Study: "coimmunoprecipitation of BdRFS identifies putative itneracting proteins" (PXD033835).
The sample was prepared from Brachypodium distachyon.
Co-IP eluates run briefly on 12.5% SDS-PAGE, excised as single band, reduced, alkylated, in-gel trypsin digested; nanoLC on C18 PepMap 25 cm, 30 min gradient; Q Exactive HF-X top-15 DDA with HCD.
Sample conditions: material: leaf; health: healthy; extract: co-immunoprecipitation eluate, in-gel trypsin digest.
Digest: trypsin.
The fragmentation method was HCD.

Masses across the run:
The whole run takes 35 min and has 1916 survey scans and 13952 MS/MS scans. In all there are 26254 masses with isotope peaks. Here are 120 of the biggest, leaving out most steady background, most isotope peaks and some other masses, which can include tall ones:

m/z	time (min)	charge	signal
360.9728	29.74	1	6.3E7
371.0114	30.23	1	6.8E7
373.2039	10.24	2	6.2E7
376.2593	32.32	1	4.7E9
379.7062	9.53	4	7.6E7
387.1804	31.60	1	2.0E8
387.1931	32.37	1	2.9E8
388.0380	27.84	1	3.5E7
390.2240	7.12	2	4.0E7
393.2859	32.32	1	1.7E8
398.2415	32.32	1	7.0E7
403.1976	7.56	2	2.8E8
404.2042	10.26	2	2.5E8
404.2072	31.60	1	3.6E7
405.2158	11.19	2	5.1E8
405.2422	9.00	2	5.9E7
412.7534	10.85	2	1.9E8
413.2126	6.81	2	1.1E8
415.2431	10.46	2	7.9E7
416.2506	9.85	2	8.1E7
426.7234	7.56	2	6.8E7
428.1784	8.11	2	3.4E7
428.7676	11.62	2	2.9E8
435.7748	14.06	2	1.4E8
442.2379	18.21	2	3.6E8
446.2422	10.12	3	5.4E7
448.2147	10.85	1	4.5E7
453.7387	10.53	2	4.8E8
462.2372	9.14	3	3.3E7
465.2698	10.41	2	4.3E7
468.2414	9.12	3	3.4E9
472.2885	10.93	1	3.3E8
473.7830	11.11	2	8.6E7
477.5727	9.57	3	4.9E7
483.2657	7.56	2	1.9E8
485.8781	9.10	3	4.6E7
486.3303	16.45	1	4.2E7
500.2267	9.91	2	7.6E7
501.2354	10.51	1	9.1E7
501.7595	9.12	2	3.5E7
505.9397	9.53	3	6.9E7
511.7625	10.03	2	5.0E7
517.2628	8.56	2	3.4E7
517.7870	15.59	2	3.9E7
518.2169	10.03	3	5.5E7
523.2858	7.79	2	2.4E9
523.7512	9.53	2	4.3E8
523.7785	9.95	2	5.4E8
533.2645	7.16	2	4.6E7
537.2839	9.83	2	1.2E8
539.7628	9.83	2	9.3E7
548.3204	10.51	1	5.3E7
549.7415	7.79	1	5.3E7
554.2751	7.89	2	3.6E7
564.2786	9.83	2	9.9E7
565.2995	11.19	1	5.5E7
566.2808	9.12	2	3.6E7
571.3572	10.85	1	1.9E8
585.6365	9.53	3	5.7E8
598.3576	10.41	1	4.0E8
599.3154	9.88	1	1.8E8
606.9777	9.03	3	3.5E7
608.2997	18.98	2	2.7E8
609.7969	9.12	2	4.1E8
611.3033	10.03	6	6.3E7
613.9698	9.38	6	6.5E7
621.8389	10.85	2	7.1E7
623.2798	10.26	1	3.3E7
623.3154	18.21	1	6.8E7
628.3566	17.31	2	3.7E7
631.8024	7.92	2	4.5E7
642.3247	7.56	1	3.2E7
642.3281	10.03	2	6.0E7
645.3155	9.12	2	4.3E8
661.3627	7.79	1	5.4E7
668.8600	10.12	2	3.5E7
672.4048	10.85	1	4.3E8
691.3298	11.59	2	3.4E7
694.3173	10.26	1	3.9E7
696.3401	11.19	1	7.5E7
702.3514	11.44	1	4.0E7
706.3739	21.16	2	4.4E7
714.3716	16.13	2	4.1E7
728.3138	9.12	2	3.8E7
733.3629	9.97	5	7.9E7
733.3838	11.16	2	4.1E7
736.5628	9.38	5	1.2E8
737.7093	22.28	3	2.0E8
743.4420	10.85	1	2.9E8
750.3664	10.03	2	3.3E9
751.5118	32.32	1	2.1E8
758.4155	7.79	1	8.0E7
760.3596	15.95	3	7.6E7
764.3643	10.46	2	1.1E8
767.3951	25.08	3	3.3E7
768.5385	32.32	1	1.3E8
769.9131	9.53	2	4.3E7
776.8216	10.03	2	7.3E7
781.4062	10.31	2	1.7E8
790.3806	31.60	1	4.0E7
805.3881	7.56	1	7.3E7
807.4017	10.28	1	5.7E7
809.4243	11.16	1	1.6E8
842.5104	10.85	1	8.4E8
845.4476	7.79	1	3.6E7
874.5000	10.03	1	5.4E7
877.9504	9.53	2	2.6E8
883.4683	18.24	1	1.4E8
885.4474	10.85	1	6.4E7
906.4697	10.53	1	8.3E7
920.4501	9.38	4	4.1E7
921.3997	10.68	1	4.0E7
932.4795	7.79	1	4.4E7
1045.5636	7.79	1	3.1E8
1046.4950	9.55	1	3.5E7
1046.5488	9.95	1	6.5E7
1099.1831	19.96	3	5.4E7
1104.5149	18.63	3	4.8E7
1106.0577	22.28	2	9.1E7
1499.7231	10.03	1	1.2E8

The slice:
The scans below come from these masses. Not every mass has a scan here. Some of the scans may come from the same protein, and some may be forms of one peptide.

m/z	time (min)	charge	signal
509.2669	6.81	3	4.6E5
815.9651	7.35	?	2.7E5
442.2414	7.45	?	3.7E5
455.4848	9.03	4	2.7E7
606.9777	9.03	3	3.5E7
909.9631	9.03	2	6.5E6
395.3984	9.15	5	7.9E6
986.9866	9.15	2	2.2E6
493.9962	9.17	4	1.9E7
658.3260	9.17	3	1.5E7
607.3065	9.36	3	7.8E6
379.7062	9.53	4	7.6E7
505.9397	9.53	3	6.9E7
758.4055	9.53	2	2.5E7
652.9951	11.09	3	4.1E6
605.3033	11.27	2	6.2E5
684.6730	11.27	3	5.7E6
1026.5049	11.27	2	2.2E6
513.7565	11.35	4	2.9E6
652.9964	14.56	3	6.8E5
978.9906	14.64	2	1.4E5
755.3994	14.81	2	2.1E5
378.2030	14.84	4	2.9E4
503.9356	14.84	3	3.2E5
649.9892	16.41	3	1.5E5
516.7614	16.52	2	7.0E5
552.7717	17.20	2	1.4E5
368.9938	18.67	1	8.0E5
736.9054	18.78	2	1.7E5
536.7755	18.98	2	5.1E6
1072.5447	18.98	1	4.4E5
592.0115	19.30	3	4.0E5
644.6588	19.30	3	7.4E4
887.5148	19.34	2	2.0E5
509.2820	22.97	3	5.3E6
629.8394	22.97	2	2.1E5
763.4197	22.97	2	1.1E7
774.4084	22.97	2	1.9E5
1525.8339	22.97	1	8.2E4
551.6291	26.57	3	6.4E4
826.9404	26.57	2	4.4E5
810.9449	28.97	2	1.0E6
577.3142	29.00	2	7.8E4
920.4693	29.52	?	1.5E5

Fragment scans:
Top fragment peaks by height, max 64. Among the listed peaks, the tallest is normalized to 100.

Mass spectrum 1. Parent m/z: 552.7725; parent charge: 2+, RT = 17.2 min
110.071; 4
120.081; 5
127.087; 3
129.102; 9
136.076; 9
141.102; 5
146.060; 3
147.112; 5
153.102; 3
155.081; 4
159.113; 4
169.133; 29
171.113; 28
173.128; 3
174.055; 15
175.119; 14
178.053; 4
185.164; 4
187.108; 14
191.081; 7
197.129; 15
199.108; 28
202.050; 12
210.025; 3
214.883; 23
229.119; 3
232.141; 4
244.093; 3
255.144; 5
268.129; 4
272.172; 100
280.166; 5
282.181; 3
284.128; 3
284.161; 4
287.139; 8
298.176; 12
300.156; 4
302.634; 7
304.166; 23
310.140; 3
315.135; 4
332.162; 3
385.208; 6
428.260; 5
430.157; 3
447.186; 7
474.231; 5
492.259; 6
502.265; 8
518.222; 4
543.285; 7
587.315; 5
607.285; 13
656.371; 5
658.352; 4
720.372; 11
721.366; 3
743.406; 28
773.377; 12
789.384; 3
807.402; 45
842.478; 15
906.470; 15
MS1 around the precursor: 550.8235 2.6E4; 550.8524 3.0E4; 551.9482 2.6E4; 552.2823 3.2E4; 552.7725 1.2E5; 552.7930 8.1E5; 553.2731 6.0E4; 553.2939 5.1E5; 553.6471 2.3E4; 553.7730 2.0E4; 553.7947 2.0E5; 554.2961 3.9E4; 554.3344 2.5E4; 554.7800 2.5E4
Sequence: W(+31.99)IDALSDPR [0.90]
Peaks accounted for: 175.119 -> y1, 272.172 -> y2, 474.231 -> y4, 587.315 -> y5, 658.352 -> y6, 773.377 -> y7, 332.162 -> b2, 447.186 -> b3, 518.222 -> b4, 255.144 -> y2-NH3, 191.081 -> a1, 304.166 -> a2, 300.156 -> int(IDA)

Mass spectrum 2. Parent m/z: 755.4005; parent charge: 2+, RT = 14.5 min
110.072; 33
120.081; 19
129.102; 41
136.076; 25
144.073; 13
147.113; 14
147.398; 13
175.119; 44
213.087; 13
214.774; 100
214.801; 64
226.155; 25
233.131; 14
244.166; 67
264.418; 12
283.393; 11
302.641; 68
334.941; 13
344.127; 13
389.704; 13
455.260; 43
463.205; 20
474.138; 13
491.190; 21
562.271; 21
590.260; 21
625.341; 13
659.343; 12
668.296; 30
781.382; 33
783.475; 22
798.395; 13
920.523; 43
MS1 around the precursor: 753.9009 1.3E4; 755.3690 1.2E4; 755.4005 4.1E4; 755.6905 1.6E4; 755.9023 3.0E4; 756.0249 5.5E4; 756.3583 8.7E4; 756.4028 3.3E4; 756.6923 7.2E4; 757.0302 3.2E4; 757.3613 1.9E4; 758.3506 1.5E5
Sequence: FPDMVHSLKPNPK [0.99]
Peaks accounted for: 147.113 -> y1, 244.166 -> y2, 455.260 -> y4, 783.475 -> y7, 920.523 -> y8, 491.190 -> b4, 590.260 -> b5, 129.102 -> y1-H2O, 226.155 -> y2-H2O, 562.271 -> a5, 344.127 -> int(PDM), 110.072 -> immonium H, 120.081 -> immonium F

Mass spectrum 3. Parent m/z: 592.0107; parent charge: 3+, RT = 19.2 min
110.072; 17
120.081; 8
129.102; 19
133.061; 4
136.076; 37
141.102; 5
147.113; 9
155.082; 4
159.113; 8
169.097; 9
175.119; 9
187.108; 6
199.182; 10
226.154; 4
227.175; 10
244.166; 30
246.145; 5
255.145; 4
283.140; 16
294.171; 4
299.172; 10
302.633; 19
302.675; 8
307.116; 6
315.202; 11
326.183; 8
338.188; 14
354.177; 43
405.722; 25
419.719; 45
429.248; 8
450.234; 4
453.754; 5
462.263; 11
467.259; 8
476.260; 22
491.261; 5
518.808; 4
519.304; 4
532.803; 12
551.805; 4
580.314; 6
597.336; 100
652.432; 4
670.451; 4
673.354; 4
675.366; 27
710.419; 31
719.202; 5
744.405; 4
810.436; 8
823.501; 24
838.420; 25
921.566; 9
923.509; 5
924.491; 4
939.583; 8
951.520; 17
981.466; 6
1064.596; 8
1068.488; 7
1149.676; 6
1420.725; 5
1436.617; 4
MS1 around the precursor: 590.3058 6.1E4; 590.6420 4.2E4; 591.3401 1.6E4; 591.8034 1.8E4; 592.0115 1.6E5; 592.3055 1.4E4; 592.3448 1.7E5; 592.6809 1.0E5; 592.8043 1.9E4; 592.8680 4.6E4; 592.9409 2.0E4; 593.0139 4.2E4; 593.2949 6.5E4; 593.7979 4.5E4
Sequence: HRLGPNYLLLPANAPK [0.99]
Peaks accounted for: 147.113 -> y1, 244.166 -> y2, 315.202 -> y3, 429.248 -> y4, 597.336 -> y6, 299.172 -> y6^2, 710.419 -> y7, 823.501 -> y8, 294.171 -> b2, 675.366 -> b6, 338.188 -> b6^2, 838.420 -> b7, 419.719 -> b7^2, 951.520 -> b8, 476.260 -> b8^2, 1064.596 -> b9, 532.803 -> b9^2, 129.102 -> y1-H2O, 226.154 -> y2-H2O, 580.314 -> y6-NH3, 467.259 -> b8-H2O^2, 810.436 -> a7, 141.102 -> int(PA-CO), 155.082 -> int(GP), 169.097 -> int(PA), 199.182 -> int(LL-CO), 227.175 -> int(LL), 283.140 -> int(PAN), 354.177 -> int(PANA), 110.072 -> immonium H, 136.076 -> immonium Y

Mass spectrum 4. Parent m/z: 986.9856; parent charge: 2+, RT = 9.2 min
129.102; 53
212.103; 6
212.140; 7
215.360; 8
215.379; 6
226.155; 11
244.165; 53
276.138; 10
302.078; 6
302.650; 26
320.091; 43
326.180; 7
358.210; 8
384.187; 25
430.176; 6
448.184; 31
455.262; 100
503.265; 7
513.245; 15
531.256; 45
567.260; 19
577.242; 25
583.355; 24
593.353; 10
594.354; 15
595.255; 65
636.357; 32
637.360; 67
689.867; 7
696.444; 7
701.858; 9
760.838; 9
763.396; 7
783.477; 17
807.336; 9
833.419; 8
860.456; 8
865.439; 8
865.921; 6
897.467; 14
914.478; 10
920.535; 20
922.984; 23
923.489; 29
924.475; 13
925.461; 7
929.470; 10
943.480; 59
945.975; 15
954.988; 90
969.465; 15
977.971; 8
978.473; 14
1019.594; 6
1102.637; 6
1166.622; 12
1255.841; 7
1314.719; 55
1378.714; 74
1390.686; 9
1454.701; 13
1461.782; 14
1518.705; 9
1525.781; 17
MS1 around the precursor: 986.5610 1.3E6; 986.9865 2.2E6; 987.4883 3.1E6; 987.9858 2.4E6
Against scan 2, the neutral mass is about 463.17 Da heavier. Recurring here: scan 2's y2, y4, y7 and y8.
Sequence: DGM(+15.99)KFPDM(+15.99)VHSLKPNPK [0.99]
Peaks accounted for: 244.165 -> y2, 358.210 -> y3, 455.262 -> y4, 583.355 -> y5, 696.444 -> y6, 783.477 -> y7, 920.535 -> y8, 1019.594 -> y9, 1166.622 -> y10, 1378.714 -> y12, 689.867 -> y12^2, 1525.781 -> y13, 763.396 -> y13^2, 929.470 -> y16^2, 320.091 -> b3, 448.184 -> b4, 595.255 -> b5, 807.336 -> b7, 1518.705 -> b13, 129.102 -> y1-H2O, 226.155 -> y2-H2O, 1102.637 -> y10-CH4SO, 1314.719 -> y12-CH4SO, 1461.782 -> y13-CH4SO, 897.467 -> y16-CH4SO^2, 302.078 -> b3-H2O, 384.187 -> b4-CH4SO, 430.176 -> b4-H2O, 531.256 -> b5-CH4SO, 577.242 -> b5-H2O, 1454.701 -> b13-CH4SO, 567.260 -> a5, 954.988 -> precursor-CH4SO^2, 977.971 -> precursor-H2O^2, 978.473 -> precursor-NH3^2, 212.103 -> int(PN), 276.138 -> int(M(+15.99)K)

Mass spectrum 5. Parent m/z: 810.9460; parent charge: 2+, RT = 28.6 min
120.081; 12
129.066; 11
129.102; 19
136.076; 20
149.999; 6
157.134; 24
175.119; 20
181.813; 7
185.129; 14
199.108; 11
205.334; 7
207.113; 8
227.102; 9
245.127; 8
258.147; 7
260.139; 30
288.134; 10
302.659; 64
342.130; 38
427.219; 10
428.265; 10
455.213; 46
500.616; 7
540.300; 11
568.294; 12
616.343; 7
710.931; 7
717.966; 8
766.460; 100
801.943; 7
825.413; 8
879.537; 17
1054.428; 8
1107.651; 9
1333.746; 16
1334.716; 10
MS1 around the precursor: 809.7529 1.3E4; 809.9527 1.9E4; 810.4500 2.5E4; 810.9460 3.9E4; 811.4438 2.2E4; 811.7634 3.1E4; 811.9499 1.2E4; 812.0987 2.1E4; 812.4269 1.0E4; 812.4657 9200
Sequence: TWPEDIIPLQPVGR [0.90]
Peaks accounted for: 175.119 -> y1, 428.265 -> y4, 766.460 -> y7, 879.537 -> y8, 1107.651 -> y10, 1333.746 -> y12, 288.134 -> b2, 260.139 -> a2, 801.943 -> precursor-H2O^2, 342.130 -> int(PED), 455.213 -> int(PEDI), 568.294 -> int(PEDII)

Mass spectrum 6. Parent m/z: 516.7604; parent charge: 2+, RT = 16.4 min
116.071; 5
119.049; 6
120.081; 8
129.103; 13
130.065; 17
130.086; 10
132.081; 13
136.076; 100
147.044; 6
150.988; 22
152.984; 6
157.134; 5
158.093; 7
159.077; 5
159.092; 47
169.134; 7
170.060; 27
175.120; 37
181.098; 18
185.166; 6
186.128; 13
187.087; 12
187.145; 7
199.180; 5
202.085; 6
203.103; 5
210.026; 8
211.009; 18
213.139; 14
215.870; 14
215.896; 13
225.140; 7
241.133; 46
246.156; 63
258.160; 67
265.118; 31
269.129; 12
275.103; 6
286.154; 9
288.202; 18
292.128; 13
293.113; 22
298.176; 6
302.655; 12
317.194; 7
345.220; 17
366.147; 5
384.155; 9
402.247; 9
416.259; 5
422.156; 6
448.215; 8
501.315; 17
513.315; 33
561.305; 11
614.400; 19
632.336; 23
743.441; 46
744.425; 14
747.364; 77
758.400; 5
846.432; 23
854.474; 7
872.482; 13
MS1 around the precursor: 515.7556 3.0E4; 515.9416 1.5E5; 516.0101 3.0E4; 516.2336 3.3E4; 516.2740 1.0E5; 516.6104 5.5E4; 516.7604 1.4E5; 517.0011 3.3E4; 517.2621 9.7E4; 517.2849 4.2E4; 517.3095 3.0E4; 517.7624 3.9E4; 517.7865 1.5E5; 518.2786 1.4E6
Sequence: WVDALSDAR [0.99]
Peaks accounted for: 175.120 -> y1, 246.156 -> y2, 448.215 -> y4, 561.305 -> y5, 632.336 -> y6, 747.364 -> y7, 846.432 -> y8, 286.154 -> b2, 158.093 -> y1-NH3, 258.160 -> a2, 159.092 -> immonium W

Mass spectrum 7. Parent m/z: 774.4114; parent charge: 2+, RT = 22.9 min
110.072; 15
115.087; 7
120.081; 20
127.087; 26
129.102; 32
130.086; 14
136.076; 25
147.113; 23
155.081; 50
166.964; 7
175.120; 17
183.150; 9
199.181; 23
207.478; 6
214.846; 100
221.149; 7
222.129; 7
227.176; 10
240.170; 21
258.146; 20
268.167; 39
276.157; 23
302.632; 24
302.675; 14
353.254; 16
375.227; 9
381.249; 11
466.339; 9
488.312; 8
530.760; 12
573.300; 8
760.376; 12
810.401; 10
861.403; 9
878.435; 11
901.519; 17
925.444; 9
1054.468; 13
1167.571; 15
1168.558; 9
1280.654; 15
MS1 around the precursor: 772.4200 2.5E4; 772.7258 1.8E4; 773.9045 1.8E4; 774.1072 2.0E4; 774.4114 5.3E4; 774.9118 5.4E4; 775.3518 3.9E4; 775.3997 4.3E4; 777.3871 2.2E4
Sequence: GPILLEDYHLVEK with a sodium ion in place of a proton (+21.982 Da) (unlocalised) [0.90]
Peaks accounted for: 147.113 -> y1, 276.157 -> y2, 375.227 -> y3, 488.312 -> y4, 925.444 -> y7, 1167.571 -> y9, 1280.654 -> y10, 155.081 -> b2, 268.167 -> b3, 381.249 -> b4, 760.376 -> b7, 530.760 -> b9^2, 129.102 -> y1-H2O, 130.086 -> y1-NH3, 258.146 -> y2-H2O, 127.087 -> a2, 240.170 -> a3, 353.254 -> a4, 199.181 -> int(IL-CO), 227.176 -> int(IL), 110.072 -> immonium H, 136.076 -> immonium Y

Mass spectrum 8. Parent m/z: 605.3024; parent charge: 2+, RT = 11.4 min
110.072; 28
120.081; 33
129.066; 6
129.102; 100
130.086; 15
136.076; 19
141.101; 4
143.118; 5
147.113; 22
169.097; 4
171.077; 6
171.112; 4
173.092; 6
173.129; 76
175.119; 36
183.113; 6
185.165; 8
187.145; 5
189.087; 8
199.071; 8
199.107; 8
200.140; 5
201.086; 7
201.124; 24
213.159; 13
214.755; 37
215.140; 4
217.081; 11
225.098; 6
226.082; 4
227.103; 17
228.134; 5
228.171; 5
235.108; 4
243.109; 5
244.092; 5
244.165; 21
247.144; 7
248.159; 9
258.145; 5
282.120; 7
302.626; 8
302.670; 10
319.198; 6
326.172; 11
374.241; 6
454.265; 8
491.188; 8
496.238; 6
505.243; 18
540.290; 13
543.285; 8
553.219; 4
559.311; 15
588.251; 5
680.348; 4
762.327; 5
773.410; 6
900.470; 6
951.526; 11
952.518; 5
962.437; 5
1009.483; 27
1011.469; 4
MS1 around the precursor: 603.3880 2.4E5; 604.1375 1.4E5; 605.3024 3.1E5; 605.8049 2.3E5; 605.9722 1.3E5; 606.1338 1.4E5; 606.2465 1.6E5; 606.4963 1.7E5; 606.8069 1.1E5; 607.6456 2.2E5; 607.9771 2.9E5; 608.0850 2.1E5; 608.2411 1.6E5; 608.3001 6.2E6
Sequence: TVGGTNHSHATK [0.99]
Peaks accounted for: 147.113 -> y1, 248.159 -> y2, 319.198 -> y3, 543.285 -> y5, 680.348 -> y6, 1009.483 -> y10, 505.243 -> y10^2, 201.124 -> b2, 258.145 -> b3, 962.437 -> b10, 129.102 -> y1-H2O, 130.086 -> y1-NH3, 496.238 -> y10-H2O^2, 183.113 -> b2-H2O, 173.129 -> a2, 110.072 -> immonium H

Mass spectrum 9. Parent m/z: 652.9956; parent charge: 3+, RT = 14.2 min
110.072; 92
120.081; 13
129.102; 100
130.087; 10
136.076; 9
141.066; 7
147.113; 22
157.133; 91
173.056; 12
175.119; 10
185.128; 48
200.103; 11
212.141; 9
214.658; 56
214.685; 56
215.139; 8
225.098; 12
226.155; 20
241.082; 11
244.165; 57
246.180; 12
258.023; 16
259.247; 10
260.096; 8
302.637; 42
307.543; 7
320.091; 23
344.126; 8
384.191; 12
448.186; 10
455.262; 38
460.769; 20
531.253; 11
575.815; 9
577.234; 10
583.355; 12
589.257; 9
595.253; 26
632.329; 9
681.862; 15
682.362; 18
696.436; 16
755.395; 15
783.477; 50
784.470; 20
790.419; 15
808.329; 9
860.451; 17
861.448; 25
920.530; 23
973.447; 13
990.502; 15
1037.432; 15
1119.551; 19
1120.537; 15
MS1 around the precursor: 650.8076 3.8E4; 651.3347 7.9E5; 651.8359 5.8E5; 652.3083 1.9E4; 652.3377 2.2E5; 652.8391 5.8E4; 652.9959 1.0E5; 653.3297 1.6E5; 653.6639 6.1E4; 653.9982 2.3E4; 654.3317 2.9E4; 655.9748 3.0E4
Compared with scan 4, the neutral mass is about 15.99 Da lighter. Shared peaks include scan 4's b4, b5, y2, y4, y5, y6, y7 and y8. Shifted by that mass, divided by the ion's charge: that scan's y12^2 to 681.862, y13^2 to 755.395.
Sequence: DGM(+15.99)KFPDMVHSLKPNPK [0.99]
Peaks accounted for: 147.113 -> y1, 244.165 -> y2, 455.262 -> y4, 583.355 -> y5, 696.436 -> y6, 783.477 -> y7, 920.530 -> y8, 460.769 -> y8^2, 575.815 -> y10^2, 681.862 -> y12^2, 755.395 -> y13^2, 173.056 -> b2, 320.091 -> b3, 448.186 -> b4, 595.253 -> b5, 1037.432 -> b9, 129.102 -> y1-H2O, 130.087 -> y1-NH3, 226.155 -> y2-H2O, 531.253 -> b5-CH4SO, 973.447 -> b9-CH4SO, 344.126 -> int(PDM), 110.072 -> immonium H, 120.081 -> immonium F, 682.362 -> y12^2 M+1

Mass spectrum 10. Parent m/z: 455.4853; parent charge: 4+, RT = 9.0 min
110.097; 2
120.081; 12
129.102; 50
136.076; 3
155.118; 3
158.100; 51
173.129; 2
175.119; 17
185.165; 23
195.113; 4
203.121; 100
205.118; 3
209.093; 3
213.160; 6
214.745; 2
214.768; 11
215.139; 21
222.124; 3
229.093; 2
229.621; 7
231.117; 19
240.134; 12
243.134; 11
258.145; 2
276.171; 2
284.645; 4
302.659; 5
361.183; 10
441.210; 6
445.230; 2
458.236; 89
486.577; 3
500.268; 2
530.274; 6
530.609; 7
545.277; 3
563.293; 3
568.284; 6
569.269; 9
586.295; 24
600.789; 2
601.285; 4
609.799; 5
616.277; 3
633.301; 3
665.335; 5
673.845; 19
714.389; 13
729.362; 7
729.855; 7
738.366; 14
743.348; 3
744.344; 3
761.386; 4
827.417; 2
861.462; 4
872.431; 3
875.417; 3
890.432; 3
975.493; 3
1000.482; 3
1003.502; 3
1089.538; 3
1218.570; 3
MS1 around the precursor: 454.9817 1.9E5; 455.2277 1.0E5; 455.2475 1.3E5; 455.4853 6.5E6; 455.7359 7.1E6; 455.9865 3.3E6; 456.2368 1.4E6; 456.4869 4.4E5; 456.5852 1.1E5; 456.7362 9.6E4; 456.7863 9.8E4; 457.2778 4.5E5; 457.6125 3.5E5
Sequence: MVIEKENNFKQPGER [0.99]
Peaks accounted for: 175.119 -> y1, 361.183 -> y3, 458.236 -> y4, 229.621 -> y4^2, 586.295 -> y5, 714.389 -> y6, 861.462 -> y7, 975.493 -> y8, 1089.538 -> y9, 545.277 -> y9^2, 609.799 -> y10^2, 673.845 -> y11^2, 738.366 -> y12^2, 530.274 -> y13^3, 563.293 -> y14^3, 231.117 -> b2, 441.210 -> y4-NH3, 568.284 -> y5-H2O, 569.269 -> y5-NH3, 284.645 -> y5-H2O^2, 600.789 -> y10-H2O^2, 601.285 -> y10-NH3^2, 665.335 -> y11-NH3^2, 729.362 -> y12-H2O^2, 729.855 -> y12-NH3^2, 203.121 -> a2, 185.165 -> int(VI-CO), 213.160 -> int(VI), 215.139 -> int(IE-CO), 229.093 -> int(NN), 240.134 -> int(EK-H2O), 243.134 -> int(IE), 258.145 -> int(EK), 276.171 -> int(FK), 500.268 -> int(IEKE), 120.081 -> immonium F, 530.609 -> y13^3 M+1

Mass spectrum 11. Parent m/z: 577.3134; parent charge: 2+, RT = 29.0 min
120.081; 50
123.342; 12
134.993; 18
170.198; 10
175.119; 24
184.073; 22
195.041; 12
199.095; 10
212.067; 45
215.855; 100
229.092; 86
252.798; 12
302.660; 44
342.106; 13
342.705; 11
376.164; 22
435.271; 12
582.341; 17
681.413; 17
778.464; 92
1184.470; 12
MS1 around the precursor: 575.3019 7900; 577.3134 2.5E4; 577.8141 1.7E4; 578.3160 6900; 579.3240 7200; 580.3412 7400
Sequence: NNFPVFFIR [0.99]
Peaks accounted for: 175.119 -> y1, 435.271 -> y3, 582.341 -> y4, 681.413 -> y5, 778.464 -> y6, 229.092 -> b2, 376.164 -> b3, 212.067 -> b2-NH3, 120.081 -> immonium F

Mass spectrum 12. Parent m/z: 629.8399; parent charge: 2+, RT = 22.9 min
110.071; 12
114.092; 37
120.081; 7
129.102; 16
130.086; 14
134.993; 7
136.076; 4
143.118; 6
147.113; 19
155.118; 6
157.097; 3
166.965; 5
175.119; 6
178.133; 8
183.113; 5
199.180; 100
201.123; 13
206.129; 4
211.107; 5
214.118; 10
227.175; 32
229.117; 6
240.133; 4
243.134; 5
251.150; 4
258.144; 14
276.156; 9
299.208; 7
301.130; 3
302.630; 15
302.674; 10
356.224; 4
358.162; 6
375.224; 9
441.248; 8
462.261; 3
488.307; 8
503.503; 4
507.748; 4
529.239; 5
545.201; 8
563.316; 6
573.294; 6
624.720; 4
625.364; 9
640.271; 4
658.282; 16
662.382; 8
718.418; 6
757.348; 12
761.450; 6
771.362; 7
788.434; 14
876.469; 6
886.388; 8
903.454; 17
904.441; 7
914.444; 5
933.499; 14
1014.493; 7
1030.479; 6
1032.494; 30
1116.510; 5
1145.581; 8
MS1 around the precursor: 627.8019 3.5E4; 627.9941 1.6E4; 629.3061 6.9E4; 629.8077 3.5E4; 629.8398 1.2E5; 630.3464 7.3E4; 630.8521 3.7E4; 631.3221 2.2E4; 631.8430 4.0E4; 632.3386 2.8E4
Against scan 7, the neutral mass is about 289.14 Da lighter. The two peak together, so the shorter may have broken off the longer in the ion source. Shared peaks include that scan's y1, y2, y3 and y4.
Sequence: LLEDYHLVEK [0.99]
Peaks accounted for: 147.113 -> y1, 276.156 -> y2, 375.224 -> y3, 488.307 -> y4, 625.364 -> y5, 788.434 -> y6, 903.454 -> y7, 1032.494 -> y8, 1145.581 -> y9, 573.294 -> y9^2, 227.175 -> b2, 356.224 -> b3, 771.362 -> b6, 129.102 -> y1-H2O, 130.086 -> y1-NH3, 258.144 -> y2-H2O, 1014.493 -> y8-H2O, 507.748 -> y8-H2O^2, 199.180 -> a2, 201.123 -> int(VE-CO), 211.107 -> int(VE-H2O), 229.117 -> int(VE), 243.134 -> int(LE), 251.150 -> int(HL), 301.130 -> int(YH), 358.162 -> int(LED), 529.239 -> int(DYHL), 545.201 -> int(EDYH), 110.071 -> immonium H, 136.076 -> immonium Y

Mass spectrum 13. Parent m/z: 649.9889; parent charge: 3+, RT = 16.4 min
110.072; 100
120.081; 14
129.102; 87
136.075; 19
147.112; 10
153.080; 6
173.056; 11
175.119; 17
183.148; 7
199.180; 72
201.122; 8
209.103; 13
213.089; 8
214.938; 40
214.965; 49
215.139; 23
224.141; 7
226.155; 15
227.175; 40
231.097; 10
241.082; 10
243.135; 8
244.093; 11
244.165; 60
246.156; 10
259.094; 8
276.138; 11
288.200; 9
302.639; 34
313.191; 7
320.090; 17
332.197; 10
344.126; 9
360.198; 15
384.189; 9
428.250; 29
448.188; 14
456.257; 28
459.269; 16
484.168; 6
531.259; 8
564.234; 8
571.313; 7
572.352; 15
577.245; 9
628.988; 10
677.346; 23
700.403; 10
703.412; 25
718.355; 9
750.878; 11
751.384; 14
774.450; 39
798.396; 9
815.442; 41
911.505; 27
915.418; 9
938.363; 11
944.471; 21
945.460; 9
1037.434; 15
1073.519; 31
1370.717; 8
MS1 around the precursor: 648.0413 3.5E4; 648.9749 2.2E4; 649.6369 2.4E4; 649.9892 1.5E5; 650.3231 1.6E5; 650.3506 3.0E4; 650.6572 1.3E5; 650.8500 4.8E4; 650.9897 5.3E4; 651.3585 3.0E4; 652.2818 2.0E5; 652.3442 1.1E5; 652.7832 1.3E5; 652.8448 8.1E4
Sequence: DGM(+15.99)KFPDMVHAFKPSPK [0.99]
Peaks accounted for: 147.112 -> y1, 244.165 -> y2, 428.250 -> y4, 703.412 -> y6, 774.450 -> y7, 911.505 -> y8, 456.257 -> y8^2, 571.313 -> y10^2, 677.346 -> y12^2, 750.878 -> y13^2, 173.056 -> b2, 320.090 -> b3, 448.188 -> b4, 938.363 -> b8, 1037.434 -> b9, 129.102 -> y1-H2O, 226.155 -> y2-H2O, 313.191 -> y3-H2O, 384.189 -> b4-CH4SO, 577.245 -> b5-H2O, 344.126 -> int(PDM), 110.072 -> immonium H, 120.081 -> immonium F, 751.384 -> y13^2 M+1

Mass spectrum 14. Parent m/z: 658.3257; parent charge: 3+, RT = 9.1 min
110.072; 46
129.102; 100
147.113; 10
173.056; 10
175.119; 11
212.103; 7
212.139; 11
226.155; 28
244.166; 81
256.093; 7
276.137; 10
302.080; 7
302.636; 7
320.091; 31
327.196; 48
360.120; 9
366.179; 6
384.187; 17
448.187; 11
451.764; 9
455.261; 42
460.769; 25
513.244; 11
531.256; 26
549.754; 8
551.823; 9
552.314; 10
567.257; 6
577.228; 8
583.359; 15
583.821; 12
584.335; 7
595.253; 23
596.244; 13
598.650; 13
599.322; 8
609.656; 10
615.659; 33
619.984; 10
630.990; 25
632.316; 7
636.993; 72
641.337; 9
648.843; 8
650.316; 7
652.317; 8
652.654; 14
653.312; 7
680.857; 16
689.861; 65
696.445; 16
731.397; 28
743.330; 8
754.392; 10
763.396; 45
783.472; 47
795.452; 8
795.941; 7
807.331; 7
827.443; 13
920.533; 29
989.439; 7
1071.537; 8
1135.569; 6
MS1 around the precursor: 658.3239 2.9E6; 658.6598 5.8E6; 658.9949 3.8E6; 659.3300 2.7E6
The same neutral mass as scan 4, in a different charge state and at about the same time. Shared peaks include scan 4's y2, y4, y5, y6, y7, y8, y12^2 and y13^2.
Sequence: DGM(+15.99)KFPDM(+15.99)VHSLKPNPK [0.99]
Peaks accounted for: 147.113 -> y1, 244.166 -> y2, 455.261 -> y4, 583.359 -> y5, 696.445 -> y6, 783.472 -> y7, 920.533 -> y8, 460.769 -> y8^2, 583.821 -> y10^2, 641.337 -> y11^2, 689.861 -> y12^2, 763.396 -> y13^2, 827.443 -> y14^2, 619.984 -> y16^3, 173.056 -> b2, 320.091 -> b3, 448.187 -> b4, 595.253 -> b5, 807.331 -> b7, 129.102 -> y1-H2O, 226.155 -> y2-H2O, 451.764 -> y8-H2O^2, 551.823 -> y10-CH4SO^2, 680.857 -> y12-H2O^2, 731.397 -> y13-CH4SO^2, 754.392 -> y13-H2O^2, 256.093 -> b3-CH4SO, 302.080 -> b3-H2O, 384.187 -> b4-CH4SO, 531.256 -> b5-CH4SO, 989.439 -> b9-CH4SO, 567.257 -> a5, 636.993 -> precursor-CH4SO^3, 652.317 -> precursor-H2O^3, 652.654 -> precursor-NH3^3, 212.103 -> int(PN), 276.137 -> int(M(+15.99)K), 360.120 -> int(PDM(+15.99)), 110.072 -> immonium H

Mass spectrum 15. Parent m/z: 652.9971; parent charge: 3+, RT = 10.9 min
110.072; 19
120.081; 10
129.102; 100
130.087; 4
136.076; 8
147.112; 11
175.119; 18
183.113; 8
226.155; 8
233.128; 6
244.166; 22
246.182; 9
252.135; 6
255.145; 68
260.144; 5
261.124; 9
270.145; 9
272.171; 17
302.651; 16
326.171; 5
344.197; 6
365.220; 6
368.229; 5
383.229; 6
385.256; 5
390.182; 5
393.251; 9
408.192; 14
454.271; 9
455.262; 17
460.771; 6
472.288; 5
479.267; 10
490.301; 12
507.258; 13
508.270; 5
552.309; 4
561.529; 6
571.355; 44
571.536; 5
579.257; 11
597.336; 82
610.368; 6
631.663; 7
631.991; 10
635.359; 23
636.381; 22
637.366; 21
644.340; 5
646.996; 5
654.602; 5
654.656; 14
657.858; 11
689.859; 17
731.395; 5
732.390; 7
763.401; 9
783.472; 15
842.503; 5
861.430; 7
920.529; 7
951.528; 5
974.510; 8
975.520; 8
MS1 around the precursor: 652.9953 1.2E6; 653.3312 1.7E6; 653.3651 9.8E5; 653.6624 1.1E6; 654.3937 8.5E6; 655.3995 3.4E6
The same precursor as scan 9, but 3 min earlier. A modification may sit on another residue here, which would move the fragments between the two sites. Shared peaks include that scan's y1, y2, y4, y7, y8 and y8^2.
Sequence: DGMKFPDM(+15.99)VHSLKPNPK [0.90]
Peaks accounted for: 147.112 -> y1, 244.166 -> y2, 455.262 -> y4, 783.472 -> y7, 920.529 -> y8, 460.771 -> y8^2, 689.859 -> y12^2, 763.401 -> y13^2, 579.257 -> b5, 129.102 -> y1-H2O, 130.087 -> y1-NH3, 226.155 -> y2-H2O, 657.858 -> y12-CH4SO^2, 731.395 -> y13-CH4SO^2, 631.663 -> precursor-CH4SO^3, 646.996 -> precursor-H2O^3, 110.072 -> immonium H, 120.081 -> immonium F, 631.991 -> precursor-CH4SO^3 M+1

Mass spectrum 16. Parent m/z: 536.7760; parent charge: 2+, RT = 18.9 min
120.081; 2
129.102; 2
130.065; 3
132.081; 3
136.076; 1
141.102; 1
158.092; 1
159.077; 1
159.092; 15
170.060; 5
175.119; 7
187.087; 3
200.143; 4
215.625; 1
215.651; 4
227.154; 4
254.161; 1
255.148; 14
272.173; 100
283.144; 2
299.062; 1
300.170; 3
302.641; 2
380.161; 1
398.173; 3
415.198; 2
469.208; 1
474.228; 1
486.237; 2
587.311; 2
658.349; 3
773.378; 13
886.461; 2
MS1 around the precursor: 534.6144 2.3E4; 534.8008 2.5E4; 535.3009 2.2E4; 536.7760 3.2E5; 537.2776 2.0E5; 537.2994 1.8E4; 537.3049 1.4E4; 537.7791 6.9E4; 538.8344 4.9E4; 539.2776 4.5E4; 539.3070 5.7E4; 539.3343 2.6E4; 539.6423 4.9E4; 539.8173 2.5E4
Relative to scan 1, this peptide measures about 31.99 Da lighter. The peaks in common include scan 1's y1, y2, y4, y5, y6 and y7. Moved by the same mass: scan 1's b2 to 300.170, b3 to 415.198, b4 to 486.237.
Sequence: WIDALSDPR [0.99]
Peaks accounted for: 175.119 -> y1, 272.173 -> y2, 474.228 -> y4, 587.311 -> y5, 658.349 -> y6, 773.378 -> y7, 886.461 -> y8, 300.170 -> b2, 415.198 -> b3, 486.237 -> b4, 158.092 -> y1-NH3, 254.161 -> y2-H2O, 255.148 -> y2-NH3, 159.092 -> immonium W

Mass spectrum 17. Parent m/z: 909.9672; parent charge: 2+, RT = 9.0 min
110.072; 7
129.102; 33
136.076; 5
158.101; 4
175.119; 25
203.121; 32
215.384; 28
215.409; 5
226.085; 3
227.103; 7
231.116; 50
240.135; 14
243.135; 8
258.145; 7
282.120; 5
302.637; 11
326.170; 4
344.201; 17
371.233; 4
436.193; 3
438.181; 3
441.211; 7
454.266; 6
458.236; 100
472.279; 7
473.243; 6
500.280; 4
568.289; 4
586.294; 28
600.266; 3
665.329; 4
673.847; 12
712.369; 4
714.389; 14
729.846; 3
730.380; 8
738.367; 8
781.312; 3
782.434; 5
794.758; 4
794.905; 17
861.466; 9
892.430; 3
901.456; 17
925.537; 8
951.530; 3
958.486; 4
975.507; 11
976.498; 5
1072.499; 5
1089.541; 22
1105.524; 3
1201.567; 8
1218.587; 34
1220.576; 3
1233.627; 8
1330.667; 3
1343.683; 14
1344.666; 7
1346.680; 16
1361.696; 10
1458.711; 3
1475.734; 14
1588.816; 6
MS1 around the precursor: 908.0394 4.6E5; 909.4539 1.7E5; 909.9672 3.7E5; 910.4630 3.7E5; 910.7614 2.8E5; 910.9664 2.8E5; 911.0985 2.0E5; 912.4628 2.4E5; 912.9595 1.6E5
Same neutral mass as scan 10, in a different charge state and at about the same time. Shared peaks include that scan's y4, y5, y6, y7, y8, y9, y11^2 and y12^2.
Sequence: MVIEKENNFKQPGER [0.99]
Peaks accounted for: 175.119 -> y1, 458.236 -> y4, 586.294 -> y5, 714.389 -> y6, 861.466 -> y7, 975.507 -> y8, 1089.541 -> y9, 1218.587 -> y10, 1346.680 -> y11, 673.847 -> y11^2, 1475.734 -> y12, 738.367 -> y12^2, 1588.816 -> y13, 794.905 -> y13^2, 231.116 -> b2, 344.201 -> b3, 473.243 -> b4, 730.380 -> b6, 1105.524 -> b9, 1233.627 -> b10, 1361.696 -> b11, 441.211 -> y4-NH3, 568.289 -> y5-H2O, 958.486 -> y8-NH3, 1201.567 -> y10-NH3, 665.329 -> y11-NH3^2, 1458.711 -> y12-NH3, 729.846 -> y12-NH3^2, 712.369 -> b6-H2O, 1343.683 -> b11-H2O, 1344.666 -> b11-NH3, 203.121 -> a2, 901.456 -> precursor-NH3^2, 240.135 -> int(EK-H2O), 243.135 -> int(IE), 258.145 -> int(EK)

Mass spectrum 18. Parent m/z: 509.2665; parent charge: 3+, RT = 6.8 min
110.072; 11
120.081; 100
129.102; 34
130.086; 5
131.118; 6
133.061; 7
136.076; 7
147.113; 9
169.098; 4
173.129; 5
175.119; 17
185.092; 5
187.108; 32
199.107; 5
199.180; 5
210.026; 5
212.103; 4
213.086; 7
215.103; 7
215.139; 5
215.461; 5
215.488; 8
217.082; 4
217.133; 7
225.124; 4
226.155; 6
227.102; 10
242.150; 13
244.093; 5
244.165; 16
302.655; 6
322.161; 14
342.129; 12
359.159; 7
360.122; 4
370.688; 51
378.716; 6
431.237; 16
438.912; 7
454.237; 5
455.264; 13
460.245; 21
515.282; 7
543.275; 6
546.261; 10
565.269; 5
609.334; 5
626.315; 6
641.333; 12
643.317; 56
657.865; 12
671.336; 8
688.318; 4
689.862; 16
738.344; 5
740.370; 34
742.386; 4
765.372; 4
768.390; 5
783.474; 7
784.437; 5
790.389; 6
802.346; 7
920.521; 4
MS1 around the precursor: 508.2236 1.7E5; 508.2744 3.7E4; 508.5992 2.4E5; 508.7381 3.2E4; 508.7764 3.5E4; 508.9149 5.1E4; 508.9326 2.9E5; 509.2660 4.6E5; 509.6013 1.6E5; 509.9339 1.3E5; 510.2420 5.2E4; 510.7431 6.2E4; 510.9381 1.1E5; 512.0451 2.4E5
Compared with scan 2, the neutral mass is about 15.99 Da heavier. Recurring here: that scan's y1, y2, y4, y7 and y8.
Sequence: FPDM(+15.99)VHSLKPNPK [0.99]
Peaks accounted for: 147.113 -> y1, 244.165 -> y2, 455.264 -> y4, 783.474 -> y7, 920.521 -> y8, 641.333 -> y11^2, 689.862 -> y12^2, 460.245 -> y12^3, 129.102 -> y1-H2O, 130.086 -> y1-NH3, 226.155 -> y2-H2O, 609.334 -> y11-CH4SO^2, 657.865 -> y12-CH4SO^2, 217.133 -> a2, 360.122 -> int(PDM(+15.99)), 110.072 -> immonium H, 120.081 -> immonium F

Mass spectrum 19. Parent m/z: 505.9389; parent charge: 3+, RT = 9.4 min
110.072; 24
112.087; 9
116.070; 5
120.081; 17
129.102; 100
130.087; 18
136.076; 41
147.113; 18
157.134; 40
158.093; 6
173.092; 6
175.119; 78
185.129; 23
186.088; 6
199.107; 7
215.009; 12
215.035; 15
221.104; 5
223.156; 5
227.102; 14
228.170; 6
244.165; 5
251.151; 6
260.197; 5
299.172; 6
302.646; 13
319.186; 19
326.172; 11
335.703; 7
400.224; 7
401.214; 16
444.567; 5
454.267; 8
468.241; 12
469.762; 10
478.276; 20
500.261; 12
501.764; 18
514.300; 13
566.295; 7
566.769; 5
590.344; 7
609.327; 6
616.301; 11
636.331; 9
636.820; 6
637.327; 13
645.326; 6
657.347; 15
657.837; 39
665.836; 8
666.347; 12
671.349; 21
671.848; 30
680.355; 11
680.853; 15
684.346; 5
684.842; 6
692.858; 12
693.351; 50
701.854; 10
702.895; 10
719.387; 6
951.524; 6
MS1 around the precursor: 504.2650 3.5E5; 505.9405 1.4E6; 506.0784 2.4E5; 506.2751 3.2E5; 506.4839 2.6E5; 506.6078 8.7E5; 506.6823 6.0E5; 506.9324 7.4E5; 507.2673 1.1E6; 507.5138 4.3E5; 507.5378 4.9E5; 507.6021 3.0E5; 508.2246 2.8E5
Sequence: IANFDRERIPER [0.99]
Peaks accounted for: 175.119 -> y1, 401.214 -> y3, 514.300 -> y4, 335.703 -> y5^2, 400.224 -> y6^2, 478.276 -> y7^2, 609.327 -> y9^2, 666.347 -> y10^2, 444.567 -> y10^3, 468.241 -> y11^3, 185.129 -> b2, 299.172 -> b3, 501.764 -> b8^2, 671.349 -> b11^2, 158.093 -> y1-NH3, 469.762 -> y7-NH3^2, 657.347 -> y10-H2O^2, 657.837 -> y10-NH3^2, 692.858 -> y11-H2O^2, 693.351 -> y11-NH3^2, 157.134 -> a2, 500.261 -> precursor-NH3^3, 186.088 -> int(AN), 199.107 -> int(PE-CO), 227.102 -> int(PE), 112.087 -> immonium R-NH3, 120.081 -> immonium F, 671.848 -> b11^2 M+1

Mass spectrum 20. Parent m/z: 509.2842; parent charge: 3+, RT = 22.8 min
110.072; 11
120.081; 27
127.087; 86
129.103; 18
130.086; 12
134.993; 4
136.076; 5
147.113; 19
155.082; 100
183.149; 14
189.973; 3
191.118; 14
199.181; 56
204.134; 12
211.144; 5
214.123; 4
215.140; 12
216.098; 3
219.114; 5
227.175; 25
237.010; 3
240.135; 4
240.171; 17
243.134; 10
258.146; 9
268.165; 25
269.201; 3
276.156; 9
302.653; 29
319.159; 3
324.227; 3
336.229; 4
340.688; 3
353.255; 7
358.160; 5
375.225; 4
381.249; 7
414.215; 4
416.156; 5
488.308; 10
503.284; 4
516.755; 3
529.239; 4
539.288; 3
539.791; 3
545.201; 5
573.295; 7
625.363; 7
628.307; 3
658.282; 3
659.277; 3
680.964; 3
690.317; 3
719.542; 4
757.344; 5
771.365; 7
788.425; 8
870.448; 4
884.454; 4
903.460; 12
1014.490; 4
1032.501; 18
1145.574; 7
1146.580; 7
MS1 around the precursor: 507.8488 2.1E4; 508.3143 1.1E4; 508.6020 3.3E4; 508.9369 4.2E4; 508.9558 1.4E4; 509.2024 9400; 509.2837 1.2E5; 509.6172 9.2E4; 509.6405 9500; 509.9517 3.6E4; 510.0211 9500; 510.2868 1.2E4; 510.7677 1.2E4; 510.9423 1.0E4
Relative to scan 7, the neutral mass is about 21.98 Da lighter. Recurring here: that scan's b2, b3, b4, y1, y2, y3 and y4. Shifted by that mass: that scan's y7 to 903.460, y9 to 1145.574.
Sequence: GPILLEDYHLVEK [0.99]
Peaks accounted for: 147.113 -> y1, 276.156 -> y2, 375.225 -> y3, 488.308 -> y4, 625.363 -> y5, 788.425 -> y6, 903.460 -> y7, 1032.501 -> y8, 516.755 -> y8^2, 1145.574 -> y9, 573.295 -> y9^2, 155.082 -> b2, 268.165 -> b3, 381.249 -> b4, 129.103 -> y1-H2O, 130.086 -> y1-NH3, 258.146 -> y2-H2O, 1014.490 -> y8-H2O, 127.087 -> a2, 240.171 -> a3, 353.255 -> a4, 183.149 -> int(PI-CO), 199.181 -> int(IL-CO), 211.144 -> int(PI), 215.140 -> int(LE-CO), 227.175 -> int(IL), 243.134 -> int(LE), 324.227 -> int(PIL), 358.160 -> int(LED), 414.215 -> int(YHL), 416.156 -> int(DYH), 529.239 -> int(DYHL), 545.201 -> int(EDYH), 110.072 -> immonium H, 136.076 -> immonium Y, 1146.580 -> y9 M+1

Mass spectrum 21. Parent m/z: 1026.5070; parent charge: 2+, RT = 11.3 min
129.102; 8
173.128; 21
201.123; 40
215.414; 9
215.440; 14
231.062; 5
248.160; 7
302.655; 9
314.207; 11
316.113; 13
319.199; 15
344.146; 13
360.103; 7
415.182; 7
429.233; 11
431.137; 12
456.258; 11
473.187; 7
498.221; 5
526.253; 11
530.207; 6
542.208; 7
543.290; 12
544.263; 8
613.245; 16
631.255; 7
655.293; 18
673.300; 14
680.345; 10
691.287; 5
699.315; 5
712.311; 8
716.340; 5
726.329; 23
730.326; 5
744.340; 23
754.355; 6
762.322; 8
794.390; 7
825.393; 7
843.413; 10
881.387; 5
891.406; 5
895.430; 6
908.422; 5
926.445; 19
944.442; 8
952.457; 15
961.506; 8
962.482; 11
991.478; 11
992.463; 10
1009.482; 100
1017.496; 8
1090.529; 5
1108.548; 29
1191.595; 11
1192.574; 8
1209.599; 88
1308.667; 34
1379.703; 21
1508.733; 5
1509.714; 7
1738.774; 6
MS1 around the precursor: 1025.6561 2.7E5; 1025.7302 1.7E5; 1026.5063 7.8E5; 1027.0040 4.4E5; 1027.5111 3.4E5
Relative to scan 8, this peptide measures about 842.41 Da heavier. The two peak together, so the shorter may have broken off the longer in the ion source. The peaks in common include that scan's y2, y3, y5, y6 and y10. Shifted by that mass, divided by the ion's charge: scan 8's y10^2 to 926.445 (y18^2 here).
Sequence: SLLDDEAVTVGGTNHSHATK [0.99]
Peaks accounted for: 248.160 -> y2, 319.199 -> y3, 456.258 -> y4, 543.290 -> y5, 680.345 -> y6, 794.390 -> y7, 895.430 -> y8, 952.457 -> y9, 1009.482 -> y10, 1108.548 -> y11, 1209.599 -> y12, 1308.667 -> y13, 1379.703 -> y14, 1508.733 -> y15, 1738.774 -> y17, 926.445 -> y18^2, 201.123 -> b2, 314.207 -> b3, 429.233 -> b4, 544.263 -> b5, 673.300 -> b6, 744.340 -> b7, 843.413 -> b8, 944.442 -> b9, 1509.714 -> b15, 129.102 -> y1-H2O, 991.478 -> y10-H2O, 992.463 -> y10-NH3, 1090.529 -> y11-H2O, 1191.595 -> y12-H2O, 1192.574 -> y12-NH3, 526.253 -> b5-H2O, 655.293 -> b6-H2O, 726.329 -> b7-H2O, 825.393 -> b8-H2O, 173.128 -> a2, 716.340 -> a7, 1017.496 -> precursor-H2O^2, 231.062 -> int(DD), 316.113 -> int(DEA), 344.146 -> int(LDD), 360.103 -> int(DDE), 415.182 -> int(DEAV), 431.137 -> int(DDEA), 473.187 -> int(LDDE)

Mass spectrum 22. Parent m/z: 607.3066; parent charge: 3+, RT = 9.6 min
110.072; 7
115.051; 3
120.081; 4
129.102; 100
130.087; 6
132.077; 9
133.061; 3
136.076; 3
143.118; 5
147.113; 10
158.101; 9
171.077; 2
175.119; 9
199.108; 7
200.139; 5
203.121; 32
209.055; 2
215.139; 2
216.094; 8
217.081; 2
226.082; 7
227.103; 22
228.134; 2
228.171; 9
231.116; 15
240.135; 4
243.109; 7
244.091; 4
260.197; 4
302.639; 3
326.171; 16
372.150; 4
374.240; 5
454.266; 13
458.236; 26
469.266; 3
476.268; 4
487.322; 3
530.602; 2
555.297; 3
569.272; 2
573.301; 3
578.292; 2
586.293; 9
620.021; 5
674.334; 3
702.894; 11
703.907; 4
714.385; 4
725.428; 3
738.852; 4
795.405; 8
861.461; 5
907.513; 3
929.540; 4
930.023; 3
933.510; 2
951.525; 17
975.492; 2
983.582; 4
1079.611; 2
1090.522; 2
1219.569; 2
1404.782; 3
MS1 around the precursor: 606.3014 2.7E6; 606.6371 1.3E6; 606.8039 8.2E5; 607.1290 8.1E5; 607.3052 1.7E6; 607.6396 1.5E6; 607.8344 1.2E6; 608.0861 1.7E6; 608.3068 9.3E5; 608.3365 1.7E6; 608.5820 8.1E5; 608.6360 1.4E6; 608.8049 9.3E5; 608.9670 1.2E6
Relative to scan 17, this peptide measures about 0.98 Da heavier. Recurring here: that scan's b2, y1, y4, y5, y6, y7 and y8. Shifted by that mass, divided by the ion's charge: that scan's y9 to 1090.522, y10 to 1219.569, y11^2 to 674.334, y12^2 to 738.852, y13^2 to 795.405.
Sequence: MVIEKEN(+0.98)NFKQPGER [0.80]; alternatively MVIEKENN(+0.98)FKQPGER [0.15]
The fragments leave the site open.
Peaks accounted for (first sequence): 175.119 -> y1, 458.236 -> y4, 586.293 -> y5, 714.385 -> y6, 861.461 -> y7, 975.492 -> y8, 1090.522 -> y9, 1219.569 -> y10, 674.334 -> y11^2, 738.852 -> y12^2, 795.405 -> y13^2, 530.602 -> y13^3, 231.116 -> b2, 569.272 -> y5-NH3, 203.121 -> a2, 120.081 -> immonium F

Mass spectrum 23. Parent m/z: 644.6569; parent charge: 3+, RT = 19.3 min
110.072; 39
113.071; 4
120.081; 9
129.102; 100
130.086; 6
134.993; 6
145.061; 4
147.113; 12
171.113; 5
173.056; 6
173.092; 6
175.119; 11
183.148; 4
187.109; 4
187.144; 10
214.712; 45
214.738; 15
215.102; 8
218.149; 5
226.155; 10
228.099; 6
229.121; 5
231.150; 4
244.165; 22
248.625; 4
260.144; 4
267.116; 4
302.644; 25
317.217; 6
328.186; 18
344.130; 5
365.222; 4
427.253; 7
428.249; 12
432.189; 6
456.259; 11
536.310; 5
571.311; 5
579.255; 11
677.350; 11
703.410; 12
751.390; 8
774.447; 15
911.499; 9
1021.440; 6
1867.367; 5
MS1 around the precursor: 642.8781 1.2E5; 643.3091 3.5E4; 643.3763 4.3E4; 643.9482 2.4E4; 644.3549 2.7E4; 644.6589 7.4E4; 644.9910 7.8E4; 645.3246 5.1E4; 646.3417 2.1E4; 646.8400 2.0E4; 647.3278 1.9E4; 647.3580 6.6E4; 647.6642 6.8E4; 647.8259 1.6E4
Compared with scan 13, this peptide measures about 16.00 Da lighter. The peaks in common include scan 13's y2, y4, y6, y7, y8, y8^2, y10^2 and y12^2. Shifted by that mass: scan 13's b4 to 432.189, b9 to 1021.440.
Sequence: DGMKFPDMVHAFKPSPK [0.99]
Peaks accounted for: 147.113 -> y1, 244.165 -> y2, 428.249 -> y4, 703.410 -> y6, 774.447 -> y7, 911.499 -> y8, 456.259 -> y8^2, 571.311 -> y10^2, 677.350 -> y12^2, 173.056 -> b2, 432.189 -> b4, 579.255 -> b5, 1021.440 -> b9, 129.102 -> y1-H2O, 130.086 -> y1-NH3, 226.155 -> y2-H2O, 145.061 -> a2, 110.072 -> immonium H, 120.081 -> immonium F

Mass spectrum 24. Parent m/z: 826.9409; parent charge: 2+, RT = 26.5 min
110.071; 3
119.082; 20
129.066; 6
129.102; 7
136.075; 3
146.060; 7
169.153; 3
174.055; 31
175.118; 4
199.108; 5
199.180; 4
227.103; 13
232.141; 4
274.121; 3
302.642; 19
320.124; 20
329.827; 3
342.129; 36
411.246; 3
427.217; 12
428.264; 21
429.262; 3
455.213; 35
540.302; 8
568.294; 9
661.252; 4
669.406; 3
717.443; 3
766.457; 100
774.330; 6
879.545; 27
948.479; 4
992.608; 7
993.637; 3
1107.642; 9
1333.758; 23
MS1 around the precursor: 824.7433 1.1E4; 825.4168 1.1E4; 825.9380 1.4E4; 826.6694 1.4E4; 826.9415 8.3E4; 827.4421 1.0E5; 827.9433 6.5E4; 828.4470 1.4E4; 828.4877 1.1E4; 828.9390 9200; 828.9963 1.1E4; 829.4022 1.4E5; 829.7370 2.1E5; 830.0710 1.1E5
Against scan 5, this peptide measures about 31.99 Da heavier. Shared peaks include that scan's y1, y4, y7, y8, y10 and y12. Shifted by that mass: that scan's b2 to 320.124.
Sequence: TW(+31.99)PEDIIPLQPVGR [0.90]
Peaks accounted for: 175.118 -> y1, 232.141 -> y2, 428.264 -> y4, 669.406 -> y6, 766.457 -> y7, 879.545 -> y8, 992.608 -> y9, 1107.642 -> y10, 1333.758 -> y12, 320.124 -> b2, 661.252 -> b5, 774.330 -> b6, 199.108 -> int(PE-CO), 227.103 -> int(PE), 342.129 -> int(PED), 455.213 -> int(PEDI), 568.294 -> int(PEDII)

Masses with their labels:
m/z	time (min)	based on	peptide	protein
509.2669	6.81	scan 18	FPDM(+15.99)VHSLKPNPK	Catalase (I1HA44)
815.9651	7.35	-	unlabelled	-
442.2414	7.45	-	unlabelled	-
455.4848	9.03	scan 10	MVIEKENNFKQPGER	Catalase (I1HA44)
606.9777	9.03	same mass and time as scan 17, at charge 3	MVIEKENNFKQPGER	Catalase (I1HA44)
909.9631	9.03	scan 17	MVIEKENNFKQPGER	Catalase (I1HA44)
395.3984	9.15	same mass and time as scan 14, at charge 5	DGM(+15.99)KFPDM(+15.99)VHSLKPNPK	Catalase (I1HA44)
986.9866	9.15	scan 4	DGM(+15.99)KFPDM(+15.99)VHSLKPNPK	Catalase (I1HA44)
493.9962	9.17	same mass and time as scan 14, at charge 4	DGM(+15.99)KFPDM(+15.99)VHSLKPNPK	Catalase (I1HA44)
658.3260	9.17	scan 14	DGM(+15.99)KFPDM(+15.99)VHSLKPNPK	Catalase (I1HA44)
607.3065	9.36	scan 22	MVIEKEN(+0.98)NFKQPGER (site uncertain)	Catalase (I1HA44)
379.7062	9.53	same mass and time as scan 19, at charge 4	IANFDRERIPER	Catalase (I1HA44)
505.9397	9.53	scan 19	IANFDRERIPER	Catalase (I1HA44)
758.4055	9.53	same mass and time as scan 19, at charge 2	IANFDRERIPER	Catalase (I1HA44)
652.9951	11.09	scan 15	DGMKFPDM(+15.99)VHSLKPNPK	Catalase (I1HA44)
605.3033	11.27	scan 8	TVGGTNHSHATK	Catalase (I1HA44)
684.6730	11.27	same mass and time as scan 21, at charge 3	SLLDDEAVTVGGTNHSHATK	Catalase (I1HA44)
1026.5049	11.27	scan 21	SLLDDEAVTVGGTNHSHATK	Catalase (I1HA44)
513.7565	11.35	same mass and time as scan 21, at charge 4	SLLDDEAVTVGGTNHSHATK	Catalase (I1HA44)
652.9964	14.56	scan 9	DGM(+15.99)KFPDMVHSLKPNPK	Catalase (I1HA44)
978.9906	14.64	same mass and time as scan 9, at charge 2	DGM(+15.99)KFPDMVHSLKPNPK	Catalase (I1HA44)
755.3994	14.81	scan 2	FPDMVHSLKPNPK	Catalase (I1HA44)
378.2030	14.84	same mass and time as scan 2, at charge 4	FPDMVHSLKPNPK	Catalase (I1HA44)
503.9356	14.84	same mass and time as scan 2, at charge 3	FPDMVHSLKPNPK	Catalase (I1HA44)
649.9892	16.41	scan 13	DGM(+15.99)KFPDMVHAFKPSPK	a variant or close relative of Catalase (I1HA44)
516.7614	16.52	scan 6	WVDALSDAR	a variant or close relative of Catalase (I1HA44)
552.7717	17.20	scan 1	W(+31.99)IDALSDPR	Catalase (I1HA44)
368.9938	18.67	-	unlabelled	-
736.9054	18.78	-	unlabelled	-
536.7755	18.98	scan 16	WIDALSDPR	Catalase (I1HA44)
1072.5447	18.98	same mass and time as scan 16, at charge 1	WIDALSDPR	Catalase (I1HA44)
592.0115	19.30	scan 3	HRLGPNYLLLPANAPK	Catalase (I1HA44)
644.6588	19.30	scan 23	DGMKFPDMVHAFKPSPK	a variant or close relative of Catalase (I1HA44)
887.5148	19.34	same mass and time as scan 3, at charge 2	HRLGPNYLLLPANAPK	Catalase (I1HA44)
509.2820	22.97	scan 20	GPILLEDYHLVEK	Catalase (I1HA44)
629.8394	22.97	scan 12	LLEDYHLVEK	Catalase (I1HA44)
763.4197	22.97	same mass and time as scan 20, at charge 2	GPILLEDYHLVEK	Catalase (I1HA44)
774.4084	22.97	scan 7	GPILLEDYHLVEK, carrying a sodium ion in place of a proton (+21.982 Da) at an undetermined site	Catalase (I1HA44)
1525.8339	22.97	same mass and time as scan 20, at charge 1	GPILLEDYHLVEK	Catalase (I1HA44)
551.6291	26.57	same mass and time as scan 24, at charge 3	TW(+31.99)PEDIIPLQPVGR	Catalase (I1HA44)
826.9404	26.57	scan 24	TW(+31.99)PEDIIPLQPVGR	Catalase (I1HA44)
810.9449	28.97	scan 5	TWPEDIIPLQPVGR	Catalase (I1HA44)
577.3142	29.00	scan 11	NNFPVFFIR	Catalase (I1HA44)
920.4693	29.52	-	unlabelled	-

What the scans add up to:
- Scans 1, 2, 3, 4, 5, 6, 7, 8, 9, 10, 11, 12, 13, 14, 15, 16, 17, 18, 19, 20, 21, 22, 23 and 24: 14 peptides of Catalase (LOC100826491, I1HA44) or of its close relatives.